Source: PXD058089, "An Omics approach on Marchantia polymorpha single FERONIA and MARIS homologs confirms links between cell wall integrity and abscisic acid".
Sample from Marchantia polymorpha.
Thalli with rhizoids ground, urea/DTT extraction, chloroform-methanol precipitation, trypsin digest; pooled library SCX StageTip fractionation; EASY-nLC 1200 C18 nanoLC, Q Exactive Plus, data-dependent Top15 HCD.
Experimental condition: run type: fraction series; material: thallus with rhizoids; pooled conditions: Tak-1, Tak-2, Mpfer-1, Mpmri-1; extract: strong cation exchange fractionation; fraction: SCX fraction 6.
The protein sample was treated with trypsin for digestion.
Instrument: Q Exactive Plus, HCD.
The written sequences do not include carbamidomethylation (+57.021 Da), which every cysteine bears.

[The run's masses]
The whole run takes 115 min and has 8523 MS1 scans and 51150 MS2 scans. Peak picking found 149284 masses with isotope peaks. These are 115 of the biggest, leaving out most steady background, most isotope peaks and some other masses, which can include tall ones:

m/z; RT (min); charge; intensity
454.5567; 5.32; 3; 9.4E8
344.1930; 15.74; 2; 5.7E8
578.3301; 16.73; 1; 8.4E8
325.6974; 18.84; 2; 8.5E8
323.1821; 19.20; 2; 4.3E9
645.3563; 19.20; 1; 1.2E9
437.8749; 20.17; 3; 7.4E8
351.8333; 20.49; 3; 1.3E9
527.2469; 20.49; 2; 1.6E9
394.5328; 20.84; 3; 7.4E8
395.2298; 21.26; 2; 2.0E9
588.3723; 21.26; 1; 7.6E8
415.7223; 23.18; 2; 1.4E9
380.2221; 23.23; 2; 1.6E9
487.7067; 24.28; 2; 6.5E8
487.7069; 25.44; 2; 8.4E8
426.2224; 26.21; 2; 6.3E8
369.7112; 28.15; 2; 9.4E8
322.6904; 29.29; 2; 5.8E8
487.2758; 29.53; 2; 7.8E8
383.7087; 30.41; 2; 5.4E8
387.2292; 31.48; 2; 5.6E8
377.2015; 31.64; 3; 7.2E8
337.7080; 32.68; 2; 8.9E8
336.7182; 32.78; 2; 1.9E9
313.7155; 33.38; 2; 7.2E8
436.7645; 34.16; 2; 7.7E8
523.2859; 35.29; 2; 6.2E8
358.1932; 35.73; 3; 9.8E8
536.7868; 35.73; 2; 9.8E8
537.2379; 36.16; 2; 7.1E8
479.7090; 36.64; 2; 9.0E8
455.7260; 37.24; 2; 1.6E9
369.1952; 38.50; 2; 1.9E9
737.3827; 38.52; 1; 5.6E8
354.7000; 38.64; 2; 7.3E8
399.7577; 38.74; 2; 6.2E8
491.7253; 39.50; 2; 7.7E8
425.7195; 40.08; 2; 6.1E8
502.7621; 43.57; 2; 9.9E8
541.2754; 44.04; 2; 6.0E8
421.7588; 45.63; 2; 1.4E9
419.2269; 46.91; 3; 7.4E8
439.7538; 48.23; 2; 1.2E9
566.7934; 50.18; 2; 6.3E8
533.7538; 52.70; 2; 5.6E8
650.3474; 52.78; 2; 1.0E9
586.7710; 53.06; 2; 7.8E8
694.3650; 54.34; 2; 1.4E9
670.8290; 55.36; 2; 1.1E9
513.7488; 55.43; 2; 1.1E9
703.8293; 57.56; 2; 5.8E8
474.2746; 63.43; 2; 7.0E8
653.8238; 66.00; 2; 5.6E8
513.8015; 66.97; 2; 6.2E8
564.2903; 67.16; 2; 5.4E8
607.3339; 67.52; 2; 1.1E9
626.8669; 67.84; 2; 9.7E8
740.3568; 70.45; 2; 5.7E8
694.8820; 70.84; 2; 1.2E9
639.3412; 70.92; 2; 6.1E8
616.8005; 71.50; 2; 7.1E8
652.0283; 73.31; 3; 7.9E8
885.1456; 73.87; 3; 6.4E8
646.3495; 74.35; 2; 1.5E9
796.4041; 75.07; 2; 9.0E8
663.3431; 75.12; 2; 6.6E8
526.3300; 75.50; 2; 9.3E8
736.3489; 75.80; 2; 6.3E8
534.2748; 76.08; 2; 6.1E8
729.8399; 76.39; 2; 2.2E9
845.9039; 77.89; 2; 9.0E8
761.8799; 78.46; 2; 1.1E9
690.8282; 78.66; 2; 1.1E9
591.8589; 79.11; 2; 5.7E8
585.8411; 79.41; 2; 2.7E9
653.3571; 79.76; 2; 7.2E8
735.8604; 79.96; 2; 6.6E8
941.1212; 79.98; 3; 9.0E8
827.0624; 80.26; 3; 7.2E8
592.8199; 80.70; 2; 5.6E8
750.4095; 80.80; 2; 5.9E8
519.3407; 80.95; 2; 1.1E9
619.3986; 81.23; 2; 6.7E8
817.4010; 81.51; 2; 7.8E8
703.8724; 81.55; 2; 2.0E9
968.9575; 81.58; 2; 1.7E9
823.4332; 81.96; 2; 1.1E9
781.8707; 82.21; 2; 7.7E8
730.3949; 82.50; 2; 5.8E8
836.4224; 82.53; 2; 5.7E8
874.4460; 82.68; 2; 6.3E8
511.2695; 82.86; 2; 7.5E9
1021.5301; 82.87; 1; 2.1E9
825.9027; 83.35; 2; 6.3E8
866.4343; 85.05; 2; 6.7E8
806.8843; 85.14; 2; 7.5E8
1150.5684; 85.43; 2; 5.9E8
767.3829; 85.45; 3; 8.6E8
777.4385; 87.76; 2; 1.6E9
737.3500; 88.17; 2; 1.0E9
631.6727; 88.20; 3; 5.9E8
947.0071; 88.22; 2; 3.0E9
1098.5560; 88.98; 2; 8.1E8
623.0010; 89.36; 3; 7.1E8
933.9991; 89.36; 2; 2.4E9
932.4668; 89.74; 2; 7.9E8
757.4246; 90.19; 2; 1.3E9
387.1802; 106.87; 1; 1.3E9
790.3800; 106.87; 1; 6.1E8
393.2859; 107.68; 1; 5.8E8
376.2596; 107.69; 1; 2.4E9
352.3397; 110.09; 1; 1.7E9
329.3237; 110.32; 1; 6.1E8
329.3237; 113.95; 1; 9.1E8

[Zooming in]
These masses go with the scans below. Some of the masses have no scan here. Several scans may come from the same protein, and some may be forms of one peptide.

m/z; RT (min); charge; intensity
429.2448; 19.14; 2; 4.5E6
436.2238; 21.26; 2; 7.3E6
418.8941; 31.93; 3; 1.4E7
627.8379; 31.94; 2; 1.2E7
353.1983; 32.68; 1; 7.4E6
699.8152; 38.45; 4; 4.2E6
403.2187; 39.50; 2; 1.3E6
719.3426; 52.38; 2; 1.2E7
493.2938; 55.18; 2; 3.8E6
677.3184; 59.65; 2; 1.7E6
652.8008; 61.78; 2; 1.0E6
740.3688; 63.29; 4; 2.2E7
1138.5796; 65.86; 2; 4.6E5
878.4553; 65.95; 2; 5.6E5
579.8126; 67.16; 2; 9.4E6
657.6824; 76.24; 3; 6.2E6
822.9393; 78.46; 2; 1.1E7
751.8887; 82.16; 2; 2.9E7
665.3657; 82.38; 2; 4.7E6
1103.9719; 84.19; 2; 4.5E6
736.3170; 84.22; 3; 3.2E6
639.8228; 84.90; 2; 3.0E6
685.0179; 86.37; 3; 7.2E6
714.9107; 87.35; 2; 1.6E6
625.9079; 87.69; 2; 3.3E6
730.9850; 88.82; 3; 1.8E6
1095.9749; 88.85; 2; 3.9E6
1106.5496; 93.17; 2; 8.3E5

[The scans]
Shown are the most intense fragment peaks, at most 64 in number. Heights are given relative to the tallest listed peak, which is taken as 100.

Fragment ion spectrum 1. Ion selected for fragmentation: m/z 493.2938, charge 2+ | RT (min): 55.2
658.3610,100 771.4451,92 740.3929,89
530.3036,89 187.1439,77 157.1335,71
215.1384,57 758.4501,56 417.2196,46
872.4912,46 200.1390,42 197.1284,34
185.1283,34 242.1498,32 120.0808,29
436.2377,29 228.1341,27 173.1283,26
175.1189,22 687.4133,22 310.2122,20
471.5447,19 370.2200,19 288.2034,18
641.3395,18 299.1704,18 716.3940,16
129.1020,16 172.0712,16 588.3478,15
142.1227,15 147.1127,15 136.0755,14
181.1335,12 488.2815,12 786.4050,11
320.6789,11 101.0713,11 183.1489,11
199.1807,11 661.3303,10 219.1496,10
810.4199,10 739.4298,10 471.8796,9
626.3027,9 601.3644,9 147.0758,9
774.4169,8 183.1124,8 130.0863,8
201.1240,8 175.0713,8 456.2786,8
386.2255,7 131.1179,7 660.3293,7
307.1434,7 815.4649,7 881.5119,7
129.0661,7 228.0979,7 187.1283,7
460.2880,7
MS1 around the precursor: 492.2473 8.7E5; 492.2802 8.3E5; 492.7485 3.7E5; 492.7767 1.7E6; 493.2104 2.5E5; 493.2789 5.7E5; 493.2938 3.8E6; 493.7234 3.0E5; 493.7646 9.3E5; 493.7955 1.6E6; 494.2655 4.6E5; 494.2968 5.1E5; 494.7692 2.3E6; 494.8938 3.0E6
Explained peaks:
658.3610,y6
771.4451,y7
530.3036,y5
187.1439,a2
215.1384,b2
417.2196,y4
872.4912,y8
200.1390,int. IN-CO
197.1284,b2-H2O
242.1498,int. IQ
228.1341,int. IN
175.1189,y1
310.2122,b3-H2O
641.3395,y6-NH3
299.1704,int. INA
101.0713,imm(Q)
456.2786,b4
386.2255,y7++
129.0661,int. AG
Rank 1: ITIQINAGR, high, 99%

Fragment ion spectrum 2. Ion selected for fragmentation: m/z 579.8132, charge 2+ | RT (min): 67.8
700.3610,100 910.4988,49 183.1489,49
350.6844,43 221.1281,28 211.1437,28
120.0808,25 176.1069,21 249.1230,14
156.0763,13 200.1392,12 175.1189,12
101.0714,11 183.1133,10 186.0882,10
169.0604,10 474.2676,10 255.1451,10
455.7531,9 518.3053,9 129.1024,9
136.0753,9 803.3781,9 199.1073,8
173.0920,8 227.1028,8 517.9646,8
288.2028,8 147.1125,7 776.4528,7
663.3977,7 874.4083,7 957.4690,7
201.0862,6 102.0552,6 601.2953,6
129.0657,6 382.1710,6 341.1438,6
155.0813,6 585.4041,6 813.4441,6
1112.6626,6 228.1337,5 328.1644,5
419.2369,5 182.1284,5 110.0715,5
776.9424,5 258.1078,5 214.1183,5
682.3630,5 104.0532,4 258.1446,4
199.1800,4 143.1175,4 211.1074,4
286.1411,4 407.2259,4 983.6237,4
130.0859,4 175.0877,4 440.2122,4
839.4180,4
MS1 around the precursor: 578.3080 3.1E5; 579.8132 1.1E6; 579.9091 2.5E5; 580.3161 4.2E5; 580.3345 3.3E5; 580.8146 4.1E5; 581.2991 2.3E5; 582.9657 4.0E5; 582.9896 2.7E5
Explained peaks:
700.3610,y6
910.4988,y8
183.1489,int. PL-CO
350.6844,y6++
221.1281,a2
211.1437,int. PL
120.0808,imm(F)
249.1230,b2
175.1189,y1
474.2676,y4
455.7531,y8++
199.1073,int. TP
227.1028,int. PE
288.2028,y2
102.0552,imm(E)
813.4441,y7
328.1644,b3-H2O
407.2259,y7++
Rank 1: FTPLPEGELR, high, 99%

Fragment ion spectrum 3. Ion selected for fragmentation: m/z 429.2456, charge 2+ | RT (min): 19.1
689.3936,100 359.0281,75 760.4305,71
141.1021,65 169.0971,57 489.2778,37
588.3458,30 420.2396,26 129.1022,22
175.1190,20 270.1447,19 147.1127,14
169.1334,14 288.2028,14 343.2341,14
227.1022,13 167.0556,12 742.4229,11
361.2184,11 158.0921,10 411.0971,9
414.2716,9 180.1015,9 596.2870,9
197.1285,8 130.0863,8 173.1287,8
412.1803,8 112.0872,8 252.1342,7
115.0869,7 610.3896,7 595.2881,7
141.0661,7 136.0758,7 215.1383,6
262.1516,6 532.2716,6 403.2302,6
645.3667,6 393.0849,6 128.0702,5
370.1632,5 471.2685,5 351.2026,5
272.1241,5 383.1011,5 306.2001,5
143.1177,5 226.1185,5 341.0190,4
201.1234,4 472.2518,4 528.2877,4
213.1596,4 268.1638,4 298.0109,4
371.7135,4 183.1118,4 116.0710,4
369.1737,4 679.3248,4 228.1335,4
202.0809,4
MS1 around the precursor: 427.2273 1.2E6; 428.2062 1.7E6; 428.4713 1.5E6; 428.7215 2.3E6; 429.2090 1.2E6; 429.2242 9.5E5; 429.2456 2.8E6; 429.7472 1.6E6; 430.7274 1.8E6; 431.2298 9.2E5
Explained peaks:
689.3936,y6
760.4305,y7
141.1021,a2
169.0971,b2
489.2778,y4
588.3458,y5
420.2396,p-H2O++
175.1190,y1
270.1447,b3
742.4229,y7-H2O
361.2184,y3
158.0921,y1-NH3
173.1287,int. TV-CO
112.0872,imm(R-NH3)
252.1342,b3-H2O
262.1516,y2
471.2685,y4-H2O
351.2026,b4-H2O
201.1234,int. TV
472.2518,y4-NH3
371.7135,y7-H2O++
183.1118,int. TV-H2O
228.1335,int. VQ
Rank 1: PATVQVSR, fairly high, 90%

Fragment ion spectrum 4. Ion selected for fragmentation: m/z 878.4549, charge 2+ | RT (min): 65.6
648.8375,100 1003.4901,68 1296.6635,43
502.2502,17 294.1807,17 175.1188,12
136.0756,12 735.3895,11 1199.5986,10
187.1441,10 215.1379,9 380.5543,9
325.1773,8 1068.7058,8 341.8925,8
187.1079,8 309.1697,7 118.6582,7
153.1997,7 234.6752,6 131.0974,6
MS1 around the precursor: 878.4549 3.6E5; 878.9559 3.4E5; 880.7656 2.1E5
Explained peaks:
648.8375,y12++
1003.4901,y9
1296.6635,y12
502.2502,y9++
294.1807,int. PPV
175.1188,y1
735.3895,b8-H2O
1199.5986,y11
187.1441,a2
215.1379,b2
Rank 1: TLSGTPPVPPSNQFSAR, fairly high, 90%

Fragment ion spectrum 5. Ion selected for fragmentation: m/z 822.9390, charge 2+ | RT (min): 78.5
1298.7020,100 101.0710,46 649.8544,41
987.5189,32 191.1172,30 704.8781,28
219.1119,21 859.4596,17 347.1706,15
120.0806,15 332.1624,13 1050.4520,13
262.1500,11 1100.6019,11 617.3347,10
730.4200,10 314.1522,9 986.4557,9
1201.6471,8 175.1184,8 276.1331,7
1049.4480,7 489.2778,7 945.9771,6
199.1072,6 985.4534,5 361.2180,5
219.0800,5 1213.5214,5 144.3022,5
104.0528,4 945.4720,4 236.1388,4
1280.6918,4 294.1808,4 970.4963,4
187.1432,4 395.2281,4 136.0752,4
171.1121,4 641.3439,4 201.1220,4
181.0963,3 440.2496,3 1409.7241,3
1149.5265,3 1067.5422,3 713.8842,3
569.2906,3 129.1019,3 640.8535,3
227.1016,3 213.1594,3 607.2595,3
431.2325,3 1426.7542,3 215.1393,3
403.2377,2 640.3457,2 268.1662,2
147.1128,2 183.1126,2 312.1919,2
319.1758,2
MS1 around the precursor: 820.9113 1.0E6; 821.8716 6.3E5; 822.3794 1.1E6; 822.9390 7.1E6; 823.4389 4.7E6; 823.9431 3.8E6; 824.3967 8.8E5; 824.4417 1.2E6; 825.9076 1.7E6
Explained peaks:
1298.7020,y11
101.0710,imm(Q)
649.8544,y11++
987.5189,y8
191.1172,a2
704.8781,y12-H2O++
219.1119,b2
859.4596,y7
347.1706,b3
120.0806,imm(F)
262.1500,y2
1100.6019,y9
617.3347,y5
730.4200,y6
1201.6471,y10
175.1184,y1
276.1331,int. FQ
489.2778,y4
199.1072,int. PT
361.2180,y3
1280.6918,y11-H2O
294.1808,int. PTI-H2O
970.4963,y8-NH3
187.1432,int. TI-CO
171.1121,int. PT-CO
641.3439,y11-NH3++
181.0963,int. PT-H2O
440.2496,int. QPTI
1409.7241,y12-NH3
713.8842,y12++
569.2906,int. PTIQE
640.8535,y11-H2O++
1426.7542,y12
215.1393,int. TI
640.3457,b6-H2O
312.1919,int. PTI
319.1758,a3
Rank 1: AFQPTIQELQQVSR, high, 99%

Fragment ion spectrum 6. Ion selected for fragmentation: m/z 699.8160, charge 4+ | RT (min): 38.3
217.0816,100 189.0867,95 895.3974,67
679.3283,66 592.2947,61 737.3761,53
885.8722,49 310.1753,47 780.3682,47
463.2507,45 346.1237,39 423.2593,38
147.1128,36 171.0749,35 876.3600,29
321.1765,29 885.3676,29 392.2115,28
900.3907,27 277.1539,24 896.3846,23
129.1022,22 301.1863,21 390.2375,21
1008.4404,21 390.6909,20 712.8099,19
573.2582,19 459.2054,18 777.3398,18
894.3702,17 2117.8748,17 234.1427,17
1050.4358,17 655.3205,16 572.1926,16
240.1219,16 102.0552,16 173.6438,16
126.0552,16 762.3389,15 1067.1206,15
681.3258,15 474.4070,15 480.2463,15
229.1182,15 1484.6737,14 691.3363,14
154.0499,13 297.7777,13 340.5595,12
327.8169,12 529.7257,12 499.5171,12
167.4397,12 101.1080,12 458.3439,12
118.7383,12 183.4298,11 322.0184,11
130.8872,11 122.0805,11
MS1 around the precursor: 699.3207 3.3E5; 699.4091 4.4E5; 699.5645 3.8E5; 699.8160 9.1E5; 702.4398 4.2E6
Explained peaks: nothing assigned
Rank 1: unassigned

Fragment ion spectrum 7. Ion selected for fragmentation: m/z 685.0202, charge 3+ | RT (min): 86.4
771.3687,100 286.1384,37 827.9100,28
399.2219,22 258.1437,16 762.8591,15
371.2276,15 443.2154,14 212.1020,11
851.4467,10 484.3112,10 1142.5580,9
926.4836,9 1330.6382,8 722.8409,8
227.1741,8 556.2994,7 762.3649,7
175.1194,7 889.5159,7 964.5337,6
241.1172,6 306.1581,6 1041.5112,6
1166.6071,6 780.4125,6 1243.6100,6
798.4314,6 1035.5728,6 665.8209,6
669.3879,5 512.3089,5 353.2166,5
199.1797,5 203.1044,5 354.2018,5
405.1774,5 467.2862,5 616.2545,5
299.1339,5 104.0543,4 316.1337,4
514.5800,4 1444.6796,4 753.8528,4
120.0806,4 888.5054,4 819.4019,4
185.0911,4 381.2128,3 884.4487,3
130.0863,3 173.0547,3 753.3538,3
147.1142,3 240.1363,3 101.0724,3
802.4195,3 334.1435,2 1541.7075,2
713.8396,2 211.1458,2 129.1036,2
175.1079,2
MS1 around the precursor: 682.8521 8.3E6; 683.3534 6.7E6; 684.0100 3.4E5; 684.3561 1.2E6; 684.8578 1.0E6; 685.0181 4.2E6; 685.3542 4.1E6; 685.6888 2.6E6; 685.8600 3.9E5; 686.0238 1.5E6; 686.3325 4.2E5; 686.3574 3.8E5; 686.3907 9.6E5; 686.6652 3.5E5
Explained peaks: nothing assigned
Rank 1: no confident match

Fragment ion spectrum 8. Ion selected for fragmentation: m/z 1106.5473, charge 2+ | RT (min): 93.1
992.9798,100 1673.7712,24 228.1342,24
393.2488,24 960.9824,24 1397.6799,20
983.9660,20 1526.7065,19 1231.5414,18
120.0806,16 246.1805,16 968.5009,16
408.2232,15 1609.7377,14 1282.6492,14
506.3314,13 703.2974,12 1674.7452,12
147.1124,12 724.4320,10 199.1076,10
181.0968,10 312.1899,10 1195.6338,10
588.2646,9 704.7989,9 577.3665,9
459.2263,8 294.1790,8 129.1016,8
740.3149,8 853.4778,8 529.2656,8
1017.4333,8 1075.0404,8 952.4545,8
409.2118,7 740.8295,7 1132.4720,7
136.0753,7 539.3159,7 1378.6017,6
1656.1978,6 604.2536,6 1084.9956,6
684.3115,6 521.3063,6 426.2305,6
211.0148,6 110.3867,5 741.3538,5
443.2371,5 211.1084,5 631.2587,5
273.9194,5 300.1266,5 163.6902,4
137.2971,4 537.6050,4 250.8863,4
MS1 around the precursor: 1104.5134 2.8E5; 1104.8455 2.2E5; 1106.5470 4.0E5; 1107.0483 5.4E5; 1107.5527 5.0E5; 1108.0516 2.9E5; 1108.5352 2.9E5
Explained peaks:
992.9798,y17++
1673.7712,y14
228.1342,b2
393.2488,y3
960.9824,y17-CH4SO++
1397.6799,y12
983.9660,y17-H2O++
120.0806,imm(F)
246.1805,y2
968.5009,y8
408.2232,b4-H2O
1282.6492,y11
506.3314,y4
703.2974,int. PTLM[Oxidation]ED
147.1124,y1
724.4320,y6
199.1076,int. PT
181.0968,int. PT-H2O
312.1899,int. PTL
1195.6338,y10
588.2646,int. PTLM[Oxidation]E
577.3665,y5
459.2263,int. PTLM[Oxidation]
294.1790,int. PTL-H2O
129.1016,y1-H2O
853.4778,y7
409.2118,b4-NH3
539.3159,b5
521.3063,b5-H2O
426.2305,b4
211.1084,b2-NH3
Rank 1: LNPTLM[Oxidation]EDSNLDEFALFVK, high, 99%

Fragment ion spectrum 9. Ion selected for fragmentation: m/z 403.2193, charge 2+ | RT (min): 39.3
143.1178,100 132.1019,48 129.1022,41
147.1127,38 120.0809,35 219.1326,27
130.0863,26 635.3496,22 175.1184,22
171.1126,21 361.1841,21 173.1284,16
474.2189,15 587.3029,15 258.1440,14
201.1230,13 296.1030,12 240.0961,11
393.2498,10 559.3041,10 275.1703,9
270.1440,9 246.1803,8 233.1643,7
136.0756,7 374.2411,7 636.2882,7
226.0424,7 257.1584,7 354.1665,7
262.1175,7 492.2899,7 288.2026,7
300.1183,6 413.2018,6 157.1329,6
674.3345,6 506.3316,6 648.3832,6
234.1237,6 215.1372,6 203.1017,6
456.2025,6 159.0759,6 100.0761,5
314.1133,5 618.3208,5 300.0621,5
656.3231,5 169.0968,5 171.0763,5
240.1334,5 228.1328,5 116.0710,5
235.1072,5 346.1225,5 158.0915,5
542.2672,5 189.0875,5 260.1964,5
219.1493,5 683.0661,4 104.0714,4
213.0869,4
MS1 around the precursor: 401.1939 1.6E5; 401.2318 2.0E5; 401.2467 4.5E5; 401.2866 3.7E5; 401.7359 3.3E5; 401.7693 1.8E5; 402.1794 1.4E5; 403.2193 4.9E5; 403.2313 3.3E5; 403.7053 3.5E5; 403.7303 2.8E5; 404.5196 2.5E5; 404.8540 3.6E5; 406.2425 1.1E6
Explained peaks:
132.1019,y1
219.1326,y2
474.2189,b4
587.3029,b5
201.1230,y2-H2O
559.3041,a5
674.3345,b6
656.3231,b6-H2O
Rank 1: KSEEISL, fairly high, 85%

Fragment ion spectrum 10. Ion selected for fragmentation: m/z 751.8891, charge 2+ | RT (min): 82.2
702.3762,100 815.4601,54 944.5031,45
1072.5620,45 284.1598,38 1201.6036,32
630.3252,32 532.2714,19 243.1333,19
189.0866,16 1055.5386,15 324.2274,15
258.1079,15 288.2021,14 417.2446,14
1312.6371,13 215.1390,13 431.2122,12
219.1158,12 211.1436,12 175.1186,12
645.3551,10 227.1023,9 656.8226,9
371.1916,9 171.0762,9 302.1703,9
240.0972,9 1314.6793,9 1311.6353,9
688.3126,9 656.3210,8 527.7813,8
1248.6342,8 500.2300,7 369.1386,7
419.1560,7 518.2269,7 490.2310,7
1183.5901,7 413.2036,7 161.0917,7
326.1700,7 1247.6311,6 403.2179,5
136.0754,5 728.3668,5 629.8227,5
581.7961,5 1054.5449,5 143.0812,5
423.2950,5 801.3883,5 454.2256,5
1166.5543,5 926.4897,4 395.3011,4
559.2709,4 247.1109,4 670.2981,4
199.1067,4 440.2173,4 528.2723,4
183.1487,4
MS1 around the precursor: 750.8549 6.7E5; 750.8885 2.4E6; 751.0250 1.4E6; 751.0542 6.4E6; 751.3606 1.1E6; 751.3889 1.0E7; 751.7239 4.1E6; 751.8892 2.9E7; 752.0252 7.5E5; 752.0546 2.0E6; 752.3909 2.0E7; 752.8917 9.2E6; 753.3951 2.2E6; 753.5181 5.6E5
Explained peaks:
702.3762,y6
815.4601,y7
944.5031,y8
1072.5620,y9
284.1598,b3-H2O
1201.6036,y10
532.2714,y4
243.1333,int. LE
189.0866,b2
1055.5386,y9-NH3
258.1079,int. EQ
288.2021,y2
417.2446,y3
1312.6371,b12-NH3 M+1
215.1390,int. TL
431.2122,b4
175.1186,y1
645.3551,y5
371.1916,int. LEQ
171.0762,b2-H2O
302.1703,b3
240.0972,int. EQ-H2O
1314.6793,y11
1311.6353,b12-NH3
688.3126,b6
527.7813,y9-H2O++
500.2300,int. LEQE
1183.5901,y10-H2O
413.2036,b4-H2O
161.0917,a2
403.2179,a4
1054.5449,y9-H2O
926.4897,y8-H2O
559.2709,b5
670.2981,b6-H2O
528.2723,y9-NH3++
Rank 1: STLEQEIGLDELR, high, 99%

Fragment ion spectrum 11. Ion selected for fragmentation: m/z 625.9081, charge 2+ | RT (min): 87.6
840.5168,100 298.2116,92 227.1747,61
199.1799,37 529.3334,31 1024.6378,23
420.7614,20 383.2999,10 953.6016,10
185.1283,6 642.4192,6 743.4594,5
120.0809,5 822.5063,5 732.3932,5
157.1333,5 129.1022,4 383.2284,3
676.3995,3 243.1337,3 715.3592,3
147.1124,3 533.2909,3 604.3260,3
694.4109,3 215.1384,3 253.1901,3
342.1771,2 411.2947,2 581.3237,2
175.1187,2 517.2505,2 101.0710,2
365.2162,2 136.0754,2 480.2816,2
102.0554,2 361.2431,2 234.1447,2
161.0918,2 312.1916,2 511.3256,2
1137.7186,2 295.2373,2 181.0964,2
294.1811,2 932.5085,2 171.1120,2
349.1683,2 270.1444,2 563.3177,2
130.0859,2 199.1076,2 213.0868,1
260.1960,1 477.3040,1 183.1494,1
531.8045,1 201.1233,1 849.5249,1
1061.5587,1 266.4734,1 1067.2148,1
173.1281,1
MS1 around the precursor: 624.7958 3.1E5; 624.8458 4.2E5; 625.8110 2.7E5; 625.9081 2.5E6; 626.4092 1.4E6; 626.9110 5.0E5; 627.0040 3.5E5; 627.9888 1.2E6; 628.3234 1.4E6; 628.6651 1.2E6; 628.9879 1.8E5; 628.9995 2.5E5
Explained peaks:
840.5168,y8
298.2116,b3
227.1747,b2
199.1799,a2
529.3334,y5
1024.6378,y10
420.7614,y8++
383.2999,a4
953.6016,y9
185.1283,int. LA
642.4192,y6
743.4594,y7
822.5063,y8-H2O
157.1333,int. LA-CO
129.1022,y1-H2O
383.2284,int. ALPT
147.1124,y1
215.1384,int. TL
411.2947,b4
581.3237,int. PTLPAT
480.2816,int. PTLPA
361.2431,y3
312.1916,int. LPT
511.3256,y5-H2O
1137.7186,y11
181.0964,int. PT-H2O
294.1811,int. LPT-H2O
171.1120,int. PT-CO
270.1444,int. PAT
130.0859,y1-NH3
199.1076,int. PT
260.1960,y2
477.3040,y9++
Rank 1: ILALPTLPATLK, high, 99%

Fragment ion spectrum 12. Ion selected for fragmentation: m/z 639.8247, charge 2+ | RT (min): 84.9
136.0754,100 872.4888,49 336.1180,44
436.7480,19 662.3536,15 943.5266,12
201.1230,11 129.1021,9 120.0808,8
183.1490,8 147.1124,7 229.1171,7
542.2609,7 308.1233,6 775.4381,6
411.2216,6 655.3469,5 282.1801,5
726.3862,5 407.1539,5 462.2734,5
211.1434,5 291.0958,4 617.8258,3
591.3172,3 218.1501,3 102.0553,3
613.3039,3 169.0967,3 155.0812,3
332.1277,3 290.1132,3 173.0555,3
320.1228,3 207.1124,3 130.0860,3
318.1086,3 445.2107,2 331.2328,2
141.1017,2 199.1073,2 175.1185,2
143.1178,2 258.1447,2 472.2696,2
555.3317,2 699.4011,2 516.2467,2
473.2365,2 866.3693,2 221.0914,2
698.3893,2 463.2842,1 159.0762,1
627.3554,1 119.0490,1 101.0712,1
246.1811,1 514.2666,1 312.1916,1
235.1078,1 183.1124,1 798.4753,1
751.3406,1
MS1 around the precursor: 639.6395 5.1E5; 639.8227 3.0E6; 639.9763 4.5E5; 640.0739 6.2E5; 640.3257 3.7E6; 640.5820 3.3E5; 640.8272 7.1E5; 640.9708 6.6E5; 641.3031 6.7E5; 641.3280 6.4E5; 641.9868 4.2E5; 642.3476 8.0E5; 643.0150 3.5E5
Explained peaks:
136.0754,imm(Y)
872.4888,y8
336.1180,b3
436.7480,y8++
662.3536,y6
943.5266,y9
201.1230,y2-NH3
129.1021,y1-H2O
183.1490,int. PI-CO
147.1124,y1
542.2609,int. PIAEM
308.1233,a3
775.4381,y7
411.2216,int. PIAE
655.3469,int. PIAEML
282.1801,int. API
407.1539,b4
462.2734,y4
211.1434,int. PI
591.3172,y5
218.1501,y2
102.0553,imm(E)
169.0967,int. AP
332.1277,int. AEM
173.0555,b2
207.1124,int. YA-CO
130.0860,y1-NH3
318.1086,b3-H2O
445.2107,int. IAEM
331.2328,y3
141.1017,int. AP-CO
472.2696,y9++
221.0914,int. GY
235.1078,int. YA
Rank 1: DGYAPIAEMLAK, high, 99%

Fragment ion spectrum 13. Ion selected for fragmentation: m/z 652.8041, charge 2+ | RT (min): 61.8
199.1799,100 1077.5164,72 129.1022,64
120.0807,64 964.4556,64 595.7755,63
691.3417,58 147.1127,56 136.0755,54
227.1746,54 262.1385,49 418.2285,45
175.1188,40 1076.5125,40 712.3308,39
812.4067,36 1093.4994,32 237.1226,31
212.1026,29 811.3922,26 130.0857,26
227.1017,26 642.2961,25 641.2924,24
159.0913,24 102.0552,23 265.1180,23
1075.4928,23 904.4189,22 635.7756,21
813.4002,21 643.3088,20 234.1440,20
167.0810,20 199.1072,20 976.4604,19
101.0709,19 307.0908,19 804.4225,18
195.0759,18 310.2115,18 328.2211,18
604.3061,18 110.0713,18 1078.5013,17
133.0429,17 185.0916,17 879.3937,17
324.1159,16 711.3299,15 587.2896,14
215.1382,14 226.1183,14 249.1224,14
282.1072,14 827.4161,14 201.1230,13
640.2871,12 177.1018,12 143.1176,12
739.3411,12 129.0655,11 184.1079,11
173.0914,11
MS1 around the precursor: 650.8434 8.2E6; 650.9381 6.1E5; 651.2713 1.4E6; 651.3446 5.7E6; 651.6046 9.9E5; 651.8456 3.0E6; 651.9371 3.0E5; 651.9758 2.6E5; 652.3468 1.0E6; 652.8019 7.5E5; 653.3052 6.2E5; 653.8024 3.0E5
Explained peaks:
129.1022,y1-H2O
964.4556,y8
595.7755,y10++
691.3417,y6
147.1127,y1
262.1385,y2
418.2285,y4
1093.4994,y9
212.1026,b2
130.0857,y1-NH3
159.0913,imm(W)
102.0552,imm(E)
1075.4928,y9-H2O
804.4225,y7
195.0759,b2-NH3
604.3061,y5
133.0429,imm(C(cam))
324.1159,b3-NH3
587.2896,y5-NH3
184.1079,a2
Rank 1: NPECLSWGVDK, fairly high, 90%

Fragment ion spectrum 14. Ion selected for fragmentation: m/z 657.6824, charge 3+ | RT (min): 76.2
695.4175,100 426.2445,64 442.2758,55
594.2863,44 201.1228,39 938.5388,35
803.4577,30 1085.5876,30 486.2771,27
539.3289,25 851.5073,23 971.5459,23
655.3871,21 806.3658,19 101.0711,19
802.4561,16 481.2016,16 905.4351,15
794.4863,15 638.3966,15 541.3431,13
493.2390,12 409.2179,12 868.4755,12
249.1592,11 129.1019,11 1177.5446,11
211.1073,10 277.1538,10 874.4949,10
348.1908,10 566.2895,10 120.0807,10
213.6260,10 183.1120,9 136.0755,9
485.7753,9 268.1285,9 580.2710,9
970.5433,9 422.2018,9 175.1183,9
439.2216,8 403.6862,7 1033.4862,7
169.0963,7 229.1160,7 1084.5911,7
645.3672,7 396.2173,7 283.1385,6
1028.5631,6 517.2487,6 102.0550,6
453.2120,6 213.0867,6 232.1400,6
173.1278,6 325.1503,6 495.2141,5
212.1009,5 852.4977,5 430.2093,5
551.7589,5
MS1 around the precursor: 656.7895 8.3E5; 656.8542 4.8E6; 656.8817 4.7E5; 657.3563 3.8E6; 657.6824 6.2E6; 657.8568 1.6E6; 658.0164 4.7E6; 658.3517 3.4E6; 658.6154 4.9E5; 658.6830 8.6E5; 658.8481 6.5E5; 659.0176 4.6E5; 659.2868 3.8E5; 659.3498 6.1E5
Explained peaks:
695.4175,y7
426.2445,y4
594.2863,b5
938.5388,y10
539.3289,y5
851.5073,y9
806.3658,b7
101.0711,imm(Q)
481.2016,b4
905.4351,b8
794.4863,y8
638.3966,y6
409.2179,y4-NH3
1177.5446,b11
566.2895,a5
213.6260,y4++
580.2710,b11-H2O++
175.1183,y1
403.6862,b7++
1033.4862,b9
517.2487,b9++
102.0550,imm(E)
213.0867,int. PD
551.7589,b10-H2O++
Rank 1: VDEHIPDVQSGVGVIPGPR, high, 99%

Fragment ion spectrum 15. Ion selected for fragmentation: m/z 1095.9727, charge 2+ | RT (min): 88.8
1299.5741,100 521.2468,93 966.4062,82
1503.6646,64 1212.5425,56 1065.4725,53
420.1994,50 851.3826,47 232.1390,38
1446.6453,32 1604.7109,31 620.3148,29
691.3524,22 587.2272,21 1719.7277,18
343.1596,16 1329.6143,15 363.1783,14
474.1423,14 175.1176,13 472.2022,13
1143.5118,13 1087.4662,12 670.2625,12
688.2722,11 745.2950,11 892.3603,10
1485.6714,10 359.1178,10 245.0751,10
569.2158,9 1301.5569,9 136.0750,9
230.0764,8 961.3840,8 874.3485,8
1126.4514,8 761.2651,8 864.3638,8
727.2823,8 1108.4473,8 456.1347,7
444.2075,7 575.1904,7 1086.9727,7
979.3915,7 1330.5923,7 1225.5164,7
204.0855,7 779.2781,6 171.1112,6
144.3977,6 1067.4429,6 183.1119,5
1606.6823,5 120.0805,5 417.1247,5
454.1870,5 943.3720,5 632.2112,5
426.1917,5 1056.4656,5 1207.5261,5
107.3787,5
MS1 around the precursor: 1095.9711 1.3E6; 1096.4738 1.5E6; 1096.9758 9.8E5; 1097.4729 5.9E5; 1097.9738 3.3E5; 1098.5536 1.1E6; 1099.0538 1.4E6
Explained peaks:
1299.5741,y12
521.2468,y5
966.4062,y9
1503.6646,y14
1212.5425,y11
1065.4725,y10
420.1994,y4
851.3826,y8
232.1390,y2
1446.6453,y13
1604.7109,y15
620.3148,y6
691.3524,y7
587.2272,b6
1719.7277,y16
343.1596,b4
363.1783,y3
175.1176,y1
472.2022,b5
1087.4662,p-NH3++
670.2625,b7-H2O
688.2722,b7
745.2950,b8
892.3603,b9
359.1178,int. GGDE
245.0751,int. DE
569.2158,b6-H2O
230.0764,int. GGD
961.3840,b10-H2O
874.3485,b9-H2O
1126.4514,b11
864.3638,a9
727.2823,b8-H2O
1108.4473,b11-H2O
444.2075,a5
1086.9727,p-H2O++
979.3915,b10
1225.5164,b12
171.1112,b2
120.0805,imm(F)
417.1247,int. GDED
454.1870,b5-H2O
1207.5261,b12-H2O
Rank 1: LGGDEDTGFSFVDCAVTGMGR, high, 99%

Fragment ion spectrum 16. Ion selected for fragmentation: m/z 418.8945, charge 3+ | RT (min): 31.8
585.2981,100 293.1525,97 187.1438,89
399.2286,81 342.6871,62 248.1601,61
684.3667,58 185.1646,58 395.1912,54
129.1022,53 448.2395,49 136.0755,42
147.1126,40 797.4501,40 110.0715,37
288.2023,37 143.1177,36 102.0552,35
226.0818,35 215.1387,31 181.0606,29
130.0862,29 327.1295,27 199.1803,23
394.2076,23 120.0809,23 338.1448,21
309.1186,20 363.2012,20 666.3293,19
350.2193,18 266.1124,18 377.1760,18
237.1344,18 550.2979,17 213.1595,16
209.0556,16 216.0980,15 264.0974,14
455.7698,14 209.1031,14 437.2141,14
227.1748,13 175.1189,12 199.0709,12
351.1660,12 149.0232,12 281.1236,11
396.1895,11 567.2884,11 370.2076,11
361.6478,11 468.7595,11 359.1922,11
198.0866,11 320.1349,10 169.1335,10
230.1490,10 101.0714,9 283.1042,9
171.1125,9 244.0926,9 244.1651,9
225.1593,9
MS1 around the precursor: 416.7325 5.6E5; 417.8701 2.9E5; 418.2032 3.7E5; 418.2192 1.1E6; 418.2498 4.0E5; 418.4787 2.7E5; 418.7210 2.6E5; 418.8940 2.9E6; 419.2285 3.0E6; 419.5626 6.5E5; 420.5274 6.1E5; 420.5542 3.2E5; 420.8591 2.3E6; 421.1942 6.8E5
Explained peaks:
585.2981,y5
293.1525,y5++
187.1438,int. TI-CO
399.2286,y7++
342.6871,y6++
248.1601,y2
684.3667,y6
185.1646,int. IV-CO
129.1022,y1-H2O
448.2395,y4
147.1126,y1
797.4501,y7
110.0715,imm(H)
102.0552,a1
226.0818,b2-H2O
215.1387,int. TI
130.0862,y1-NH3
327.1295,b3-H2O
199.1803,int. II-CO
338.1448,int. HAE
350.2193,int. IVH
237.1344,int. VH
213.1595,int. IV
216.0980,a2
455.7698,y8++
209.1031,int. HA
437.2141,int. VHAE
227.1748,int. II
567.2884,y5-H2O
359.1922,y3-H2O
320.1349,int. HAE-H2O
230.1490,y2-H2O
244.0926,b2
Rank 1: ENTIIVHAETK, high, 99%

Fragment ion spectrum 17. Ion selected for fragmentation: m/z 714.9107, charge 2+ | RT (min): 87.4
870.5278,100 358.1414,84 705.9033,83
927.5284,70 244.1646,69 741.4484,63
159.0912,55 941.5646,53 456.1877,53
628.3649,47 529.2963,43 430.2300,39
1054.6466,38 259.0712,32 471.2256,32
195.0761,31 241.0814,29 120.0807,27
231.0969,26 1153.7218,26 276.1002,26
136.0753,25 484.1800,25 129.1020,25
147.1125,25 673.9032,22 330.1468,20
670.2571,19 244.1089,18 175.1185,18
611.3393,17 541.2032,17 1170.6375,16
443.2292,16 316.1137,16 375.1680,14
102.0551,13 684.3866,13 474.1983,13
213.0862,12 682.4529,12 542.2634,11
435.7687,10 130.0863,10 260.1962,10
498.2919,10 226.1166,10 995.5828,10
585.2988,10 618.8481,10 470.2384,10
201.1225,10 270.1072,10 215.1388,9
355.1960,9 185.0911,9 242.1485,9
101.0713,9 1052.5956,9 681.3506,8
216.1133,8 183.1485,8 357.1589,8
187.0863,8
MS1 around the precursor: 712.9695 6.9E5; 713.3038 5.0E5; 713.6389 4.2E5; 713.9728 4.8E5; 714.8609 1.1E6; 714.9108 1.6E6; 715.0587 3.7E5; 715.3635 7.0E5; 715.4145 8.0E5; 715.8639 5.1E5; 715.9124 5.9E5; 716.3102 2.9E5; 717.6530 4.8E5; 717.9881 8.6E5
Explained peaks:
870.5278,y8
358.1414,b3-NH3
705.9033,p-H2O++
941.5646,y9
1054.6466,y10
259.0712,b2-NH3
471.2256,b4-NH3
1153.7218,y11
276.1002,b2
129.1020,y1-H2O
147.1125,y1
611.3393,int. PSLLEA
375.1680,b3
102.0551,imm(E)
542.2634,b5-NH3
435.7687,y8++
130.0863,y1-NH3
260.1962,y2
470.2384,b4-H2O
101.0713,a1
357.1589,b3-H2O
Rank 1: QM[Oxidation]VLAPSLLEALK, high, 99%

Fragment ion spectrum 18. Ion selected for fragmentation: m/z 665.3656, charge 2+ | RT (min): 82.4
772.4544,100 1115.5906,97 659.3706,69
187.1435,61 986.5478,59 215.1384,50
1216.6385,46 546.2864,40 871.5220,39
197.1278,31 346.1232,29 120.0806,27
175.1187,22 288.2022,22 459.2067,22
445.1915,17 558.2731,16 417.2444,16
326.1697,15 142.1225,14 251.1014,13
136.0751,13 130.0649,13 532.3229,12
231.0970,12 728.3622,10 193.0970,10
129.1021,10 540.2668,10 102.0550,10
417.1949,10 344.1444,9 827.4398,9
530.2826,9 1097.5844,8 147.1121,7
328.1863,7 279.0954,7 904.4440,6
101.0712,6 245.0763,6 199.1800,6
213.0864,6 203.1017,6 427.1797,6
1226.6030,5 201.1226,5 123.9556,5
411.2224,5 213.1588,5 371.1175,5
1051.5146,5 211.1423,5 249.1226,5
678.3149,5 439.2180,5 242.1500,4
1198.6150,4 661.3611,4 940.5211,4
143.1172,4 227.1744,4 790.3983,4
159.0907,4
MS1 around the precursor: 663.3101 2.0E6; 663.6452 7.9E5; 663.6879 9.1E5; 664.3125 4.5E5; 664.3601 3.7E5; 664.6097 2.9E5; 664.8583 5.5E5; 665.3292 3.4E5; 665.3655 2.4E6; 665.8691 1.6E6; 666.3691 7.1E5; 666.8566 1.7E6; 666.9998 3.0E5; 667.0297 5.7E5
Explained peaks:
772.4544,y6
1115.5906,y9
659.3706,y5
187.1435,a2
986.5478,y8
215.1384,b2
1216.6385,y10
546.2864,y4
871.5220,y7
197.1278,b2-H2O
346.1232,int. TED
175.1187,y1
288.2022,y2
459.2067,b4
445.1915,int. TEDV
558.2731,b5
417.2444,y3
326.1697,b3-H2O
231.0970,int. TE
540.2668,b5-H2O
102.0550,imm(E)
344.1444,int. EDV
530.2826,a5
1097.5844,y9-H2O
328.1863,int. DVL
245.0763,int. ED
199.1800,int. LL-CO
213.0864,int. TE-H2O
203.1017,int. TE-CO
213.1588,int. VL
227.1744,int. LL
Rank 1: ITEDVLLEEIR, high, 99%

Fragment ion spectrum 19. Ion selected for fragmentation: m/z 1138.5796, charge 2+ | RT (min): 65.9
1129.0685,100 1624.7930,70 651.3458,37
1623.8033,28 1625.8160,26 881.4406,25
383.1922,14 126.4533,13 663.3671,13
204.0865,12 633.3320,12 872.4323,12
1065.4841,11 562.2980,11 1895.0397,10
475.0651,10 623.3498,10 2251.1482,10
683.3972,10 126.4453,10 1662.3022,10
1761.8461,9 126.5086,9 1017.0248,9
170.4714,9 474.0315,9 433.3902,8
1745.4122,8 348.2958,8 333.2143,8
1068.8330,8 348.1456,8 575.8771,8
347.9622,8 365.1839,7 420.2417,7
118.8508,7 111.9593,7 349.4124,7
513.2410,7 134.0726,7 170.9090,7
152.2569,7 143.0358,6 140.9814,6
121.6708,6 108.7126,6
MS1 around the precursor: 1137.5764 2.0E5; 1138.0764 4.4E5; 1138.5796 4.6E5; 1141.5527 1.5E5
Explained peaks:
1129.0685,p-NH3++
1624.7930,y17 M+1
651.3458,b6
1623.8033,y17
383.1922,b4-H2O
663.3671,y7
633.3320,b6-H2O
872.4323,y18-NH3++
623.3498,a6
333.2143,y3
420.2417,y4
Rank 1: ELGTIHPSTTASTISDATASSVK via the M+2 peak, low, 60%

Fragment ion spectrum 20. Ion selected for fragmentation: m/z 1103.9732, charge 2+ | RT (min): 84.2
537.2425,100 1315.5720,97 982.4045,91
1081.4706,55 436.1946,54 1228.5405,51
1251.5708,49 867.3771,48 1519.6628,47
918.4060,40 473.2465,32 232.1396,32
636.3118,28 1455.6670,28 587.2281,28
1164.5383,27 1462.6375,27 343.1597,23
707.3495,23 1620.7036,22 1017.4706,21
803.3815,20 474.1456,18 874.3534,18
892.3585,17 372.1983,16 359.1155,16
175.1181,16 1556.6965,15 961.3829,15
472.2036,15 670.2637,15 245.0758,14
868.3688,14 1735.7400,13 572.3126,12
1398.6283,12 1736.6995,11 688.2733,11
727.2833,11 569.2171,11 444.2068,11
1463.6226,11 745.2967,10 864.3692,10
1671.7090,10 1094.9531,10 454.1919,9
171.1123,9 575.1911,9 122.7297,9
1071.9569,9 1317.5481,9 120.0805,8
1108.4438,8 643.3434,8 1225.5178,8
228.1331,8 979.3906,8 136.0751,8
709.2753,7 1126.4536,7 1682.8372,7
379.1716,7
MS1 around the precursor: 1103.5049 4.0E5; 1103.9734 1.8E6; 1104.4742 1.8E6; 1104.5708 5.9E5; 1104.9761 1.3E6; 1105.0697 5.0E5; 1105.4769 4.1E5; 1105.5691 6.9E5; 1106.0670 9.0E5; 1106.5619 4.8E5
Compared with scan 15, the neutral mass is about 16.00 Da heavier. Recurring here: that scan's b6, b7, b8, b9, b10, b11, y1 and y2. Shifted by that mass: that scan's y3 to 379.1716, y4 to 436.1946, y5 to 537.2425, y6 to 636.3118, y7 to 707.3495.
Explained peaks:
537.2425,y5
1315.5720,y12
982.4045,y9
1081.4706,y10
436.1946,y4
1228.5405,y11
1251.5708,y12-CH4SO
867.3771,y8
1519.6628,y14
918.4060,y9-CH4SO
473.2465,y5-CH4SO
232.1396,y2
636.3118,y6
1455.6670,y14-CH4SO
587.2281,b6
1164.5383,y11-CH4SO
1462.6375,y13
343.1597,b4
707.3495,y7
1620.7036,y15
1017.4706,y10-CH4SO
803.3815,y8-CH4SO
874.3534,b9-H2O
892.3585,b9
372.1983,y4-CH4SO
359.1155,int. GGDE
175.1181,y1
961.3829,b10-H2O
472.2036,b5
670.2637,b7-H2O
245.0758,int. DE
868.3688,y16++
1735.7400,y16
572.3126,y6-CH4SO
688.2733,b7
727.2833,b8-H2O
569.2171,b6-H2O
444.2068,a5
745.2967,b8
864.3692,a9
1094.9531,p-H2O++
454.1919,b5-H2O
171.1123,b2
120.0805,imm(F)
1108.4438,b11-H2O
228.1331,b3
979.3906,b10
1126.4536,b11
379.1716,y3
Rank 1: LGGDEDTGFSFVDCAVTGM[Oxidation]GR, high, 99%

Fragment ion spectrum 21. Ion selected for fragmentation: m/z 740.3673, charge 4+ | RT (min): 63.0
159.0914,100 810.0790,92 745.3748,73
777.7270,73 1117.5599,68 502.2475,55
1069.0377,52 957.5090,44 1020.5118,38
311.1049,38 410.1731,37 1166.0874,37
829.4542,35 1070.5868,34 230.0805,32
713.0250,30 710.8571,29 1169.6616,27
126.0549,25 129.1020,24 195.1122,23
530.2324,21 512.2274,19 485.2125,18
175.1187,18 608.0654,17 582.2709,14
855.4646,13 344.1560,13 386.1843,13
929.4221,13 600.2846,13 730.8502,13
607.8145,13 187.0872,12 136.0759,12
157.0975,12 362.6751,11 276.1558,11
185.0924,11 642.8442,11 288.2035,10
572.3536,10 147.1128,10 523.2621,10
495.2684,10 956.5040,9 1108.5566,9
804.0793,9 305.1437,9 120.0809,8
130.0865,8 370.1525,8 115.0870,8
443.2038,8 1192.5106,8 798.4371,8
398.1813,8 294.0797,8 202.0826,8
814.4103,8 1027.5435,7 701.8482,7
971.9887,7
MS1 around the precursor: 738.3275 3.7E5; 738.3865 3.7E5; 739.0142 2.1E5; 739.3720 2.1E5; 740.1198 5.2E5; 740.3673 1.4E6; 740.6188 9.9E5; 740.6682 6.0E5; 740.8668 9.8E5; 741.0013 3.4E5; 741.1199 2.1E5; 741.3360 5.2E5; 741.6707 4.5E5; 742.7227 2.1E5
Explained peaks:
159.0914,imm(W)
810.0790,y23+++
745.3748,y21+++
777.7270,y22+++
1117.5599,y21++
502.2475,y4
1069.0377,y20++
957.5090,y9 M+1
1020.5118,y19++
1166.0874,y22++
713.0250,y20+++
129.1020,y1-H2O
195.1122,int. PP
530.2324,b6
512.2274,b6-H2O
855.4646,y8
386.1843,b4
157.0975,int. SP-CO
276.1558,y2
185.0924,int. SP
642.8442,y12++
147.1128,y1
956.5040,y9
1108.5566,y21-H2O++
130.0865,y1-NH3
115.0870,a2
443.2038,b5
798.4371,y7
202.0826,int. GGS
814.4103,y15++
1027.5435,y10
971.9887,y18++
Rank 1: AAWGGSPPPPPTDVVEDKEATGPAKPEEK via the M+1 peak, high, 99%

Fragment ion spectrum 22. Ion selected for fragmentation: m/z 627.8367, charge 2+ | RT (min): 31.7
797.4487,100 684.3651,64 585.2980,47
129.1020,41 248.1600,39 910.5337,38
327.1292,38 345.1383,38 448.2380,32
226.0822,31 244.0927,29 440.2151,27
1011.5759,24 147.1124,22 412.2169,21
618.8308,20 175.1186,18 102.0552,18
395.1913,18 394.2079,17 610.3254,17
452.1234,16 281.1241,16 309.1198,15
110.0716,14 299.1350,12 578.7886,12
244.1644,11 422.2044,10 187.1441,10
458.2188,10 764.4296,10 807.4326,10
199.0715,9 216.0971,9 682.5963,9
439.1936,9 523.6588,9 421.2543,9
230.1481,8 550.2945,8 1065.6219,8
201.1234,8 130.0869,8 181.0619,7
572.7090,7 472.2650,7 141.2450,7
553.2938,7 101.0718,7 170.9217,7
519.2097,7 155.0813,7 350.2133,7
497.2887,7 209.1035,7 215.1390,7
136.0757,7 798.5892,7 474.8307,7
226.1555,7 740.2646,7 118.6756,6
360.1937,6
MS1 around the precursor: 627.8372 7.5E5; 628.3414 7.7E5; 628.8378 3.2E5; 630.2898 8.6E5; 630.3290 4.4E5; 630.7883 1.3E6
Same neutral mass as scan 16, in a different charge state and at about the same time. The peaks in common include scan 16's b2, y1, y2, y4, y5, y6 and y7.
Explained peaks:
797.4487,y7
684.3651,y6
585.2980,y5
129.1020,y1-H2O
248.1600,y2
910.5337,y8
327.1292,b3-H2O
345.1383,b3
448.2380,y4
226.0822,b2-H2O
244.0927,b2
440.2151,b4-H2O
1011.5759,y9
147.1124,y1
618.8308,p-H2O++
102.0552,a1
110.0716,imm(H)
187.1441,int. TI-CO
458.2188,b4
807.4326,b7
216.0971,a2
439.1936,int. HAET
421.2543,int. IVHA
230.1481,y2-H2O
130.0869,y1-NH3
553.2938,b5-H2O
497.2887,y9-H2O++
209.1035,int. HA
215.1390,int. TI
Rank 1: ENTIIVHAETK, high, 99%

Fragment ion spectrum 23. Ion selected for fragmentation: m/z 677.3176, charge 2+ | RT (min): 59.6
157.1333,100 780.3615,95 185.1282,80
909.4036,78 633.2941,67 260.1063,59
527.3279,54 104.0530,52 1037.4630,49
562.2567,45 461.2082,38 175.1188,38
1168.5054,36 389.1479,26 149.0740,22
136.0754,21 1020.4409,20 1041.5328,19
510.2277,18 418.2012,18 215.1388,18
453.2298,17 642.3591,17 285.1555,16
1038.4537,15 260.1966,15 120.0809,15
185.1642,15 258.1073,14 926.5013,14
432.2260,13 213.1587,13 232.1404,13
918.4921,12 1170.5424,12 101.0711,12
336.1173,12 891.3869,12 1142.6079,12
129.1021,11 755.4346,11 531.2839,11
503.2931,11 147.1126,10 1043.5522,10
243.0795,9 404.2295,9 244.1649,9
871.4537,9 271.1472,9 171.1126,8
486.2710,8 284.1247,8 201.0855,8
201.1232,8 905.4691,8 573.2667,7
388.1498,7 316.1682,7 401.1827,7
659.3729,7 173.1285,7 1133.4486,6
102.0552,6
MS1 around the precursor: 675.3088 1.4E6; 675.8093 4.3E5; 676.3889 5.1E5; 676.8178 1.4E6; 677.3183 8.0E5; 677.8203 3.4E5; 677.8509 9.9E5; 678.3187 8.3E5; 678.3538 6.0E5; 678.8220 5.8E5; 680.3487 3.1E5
Explained peaks:
157.1333,a2
780.3615,y8
185.1282,b2
909.4036,y9
633.2941,y7
260.1063,int. MQ
104.0530,imm(M)
1037.4630,y10
562.2567,y6
461.2082,y5
175.1188,y1
1168.5054,y11
389.1479,int. MQE
1020.4409,y10-NH3
510.2277,y10-H2O++
120.0809,imm(F)
258.1073,int. QE
101.0711,imm(Q)
891.3869,y9-H2O
573.2667,b5
316.1682,b3
102.0552,imm(E)
Rank 1: AIMQEFATGGGDR via the M+1 peak, high, 99%

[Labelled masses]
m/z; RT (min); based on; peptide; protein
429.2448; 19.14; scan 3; PATVQVSR; -
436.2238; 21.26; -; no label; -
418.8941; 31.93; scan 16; ENTIIVHAETK; pectinesterase (A0A176WSB1)
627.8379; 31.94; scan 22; ENTIIVHAETK; pectinesterase (A0A176WSB1)
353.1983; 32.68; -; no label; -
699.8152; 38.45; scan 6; no label; -
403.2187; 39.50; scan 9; KSEEISL; Sec-independent protein translocase protein TATB, chloroplastic (A0A176WMV6)
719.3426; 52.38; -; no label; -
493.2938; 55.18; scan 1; ITIQINAGR; pectinesterase (A0A176WSB1)
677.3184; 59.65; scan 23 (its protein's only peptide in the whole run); AIMQEFATGGGDR via the M+1 peak; Cytochrome P450 (A0A176VT05) (rests on one peptide)
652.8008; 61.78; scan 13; NPECLSWGVDK; Beta-amylase (A0A176VRV3)
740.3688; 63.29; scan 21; AAWGGSPPPPPTDVVEDKEATGPAKPEEK via the M+1 peak; Sec-independent protein translocase protein TATB, chloroplastic (A0A176WMV6)
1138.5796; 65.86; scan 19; ELGTIHPSTTASTISDATASSVK via the M+2 peak (uncertain); Protein transport protein sec16 (A0A176W5R0), if the peptide is right
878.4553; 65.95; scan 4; TLSGTPPVPPSNQFSAR; Protein transport protein sec16 (A0A176W5R0)
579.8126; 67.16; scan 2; FTPLPEGELR; CAAX prenyl protease (A0A2R6W546)
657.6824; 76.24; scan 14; VDEHIPDVQSGVGVIPGPR; Protein transport protein sec16 (A0A176W5R0)
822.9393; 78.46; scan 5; AFQPTIQELQQVSR; Sec-independent protein translocase protein TATB, chloroplastic (A0A176WMV6)
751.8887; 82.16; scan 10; STLEQEIGLDELR; Sec-independent protein translocase protein TATB, chloroplastic (A0A176WMV6)
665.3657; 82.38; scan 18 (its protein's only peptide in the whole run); ITEDVLLEEIR; mRNA guanylyltransferase (A0AAF6BZ46) (rests on one peptide)
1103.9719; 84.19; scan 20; LGGDEDTGFSFVDCAVTGM[Oxidation]GR; pectinesterase (A0A176WSB1)
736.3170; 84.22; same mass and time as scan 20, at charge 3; LGGDEDTGFSFVDCAVTGM[Oxidation]GR; pectinesterase (A0A176WSB1)
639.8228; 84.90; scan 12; DGYAPIAEMLAK; Beta-amylase (A0A176VRV3)
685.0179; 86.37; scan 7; no label; -
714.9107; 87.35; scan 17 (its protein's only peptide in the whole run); QM[Oxidation]VLAPSLLEALK; Tetratricopeptide SHNi-TPR domain-containing protein (A0A176VHB6) (rests on one peptide)
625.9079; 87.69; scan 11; ILALPTLPATLK; CAAX prenyl protease (A0A2R6W546)
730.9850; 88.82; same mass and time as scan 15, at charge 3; LGGDEDTGFSFVDCAVTGMGR; pectinesterase (A0A176WSB1)
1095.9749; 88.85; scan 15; LGGDEDTGFSFVDCAVTGMGR; pectinesterase (A0A176WSB1)
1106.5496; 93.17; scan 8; LNPTLM[Oxidation]EDSNLDEFALFVK; Beta-amylase (A0A176VRV3)

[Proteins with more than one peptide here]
- Scans 1, 15, 16, 20 and 22: 3 peptides of pectinesterase (AXG93_2587s1480, A0A176WSB1). These scans cover residues 122-130, 152-162 and 278-298 of its 384 residues.
- Scans 2 and 11: 2 peptides of CAAX prenyl protease (MARPO_0151s0045, A0A2R6W546). These scans cover residues 54-65 and 235-244 of its 447 residues.
- Scans 4 and 14: 2 peptides of Protein transport protein sec16 (AXG93_2490s1400, A0A176W5R0). These scans cover residues 1425-1460 of its 1733 residues. Scan 19 may belong here too.
- Scans 5, 9, 10 and 21: 4 peptides of Sec-independent protein translocase protein TATB, chloroplastic (AXG93_3472s1130, A0A176WMV6). These scans cover residues 144-157, 161-173 and 249-284 of its 284 residues.
- Scans 8, 12 and 13: 3 peptides of Beta-amylase (AXG93_3509s1060, A0A176VRV3). These scans cover residues 270-280, 461-472 and 558-576 of its 587 residues.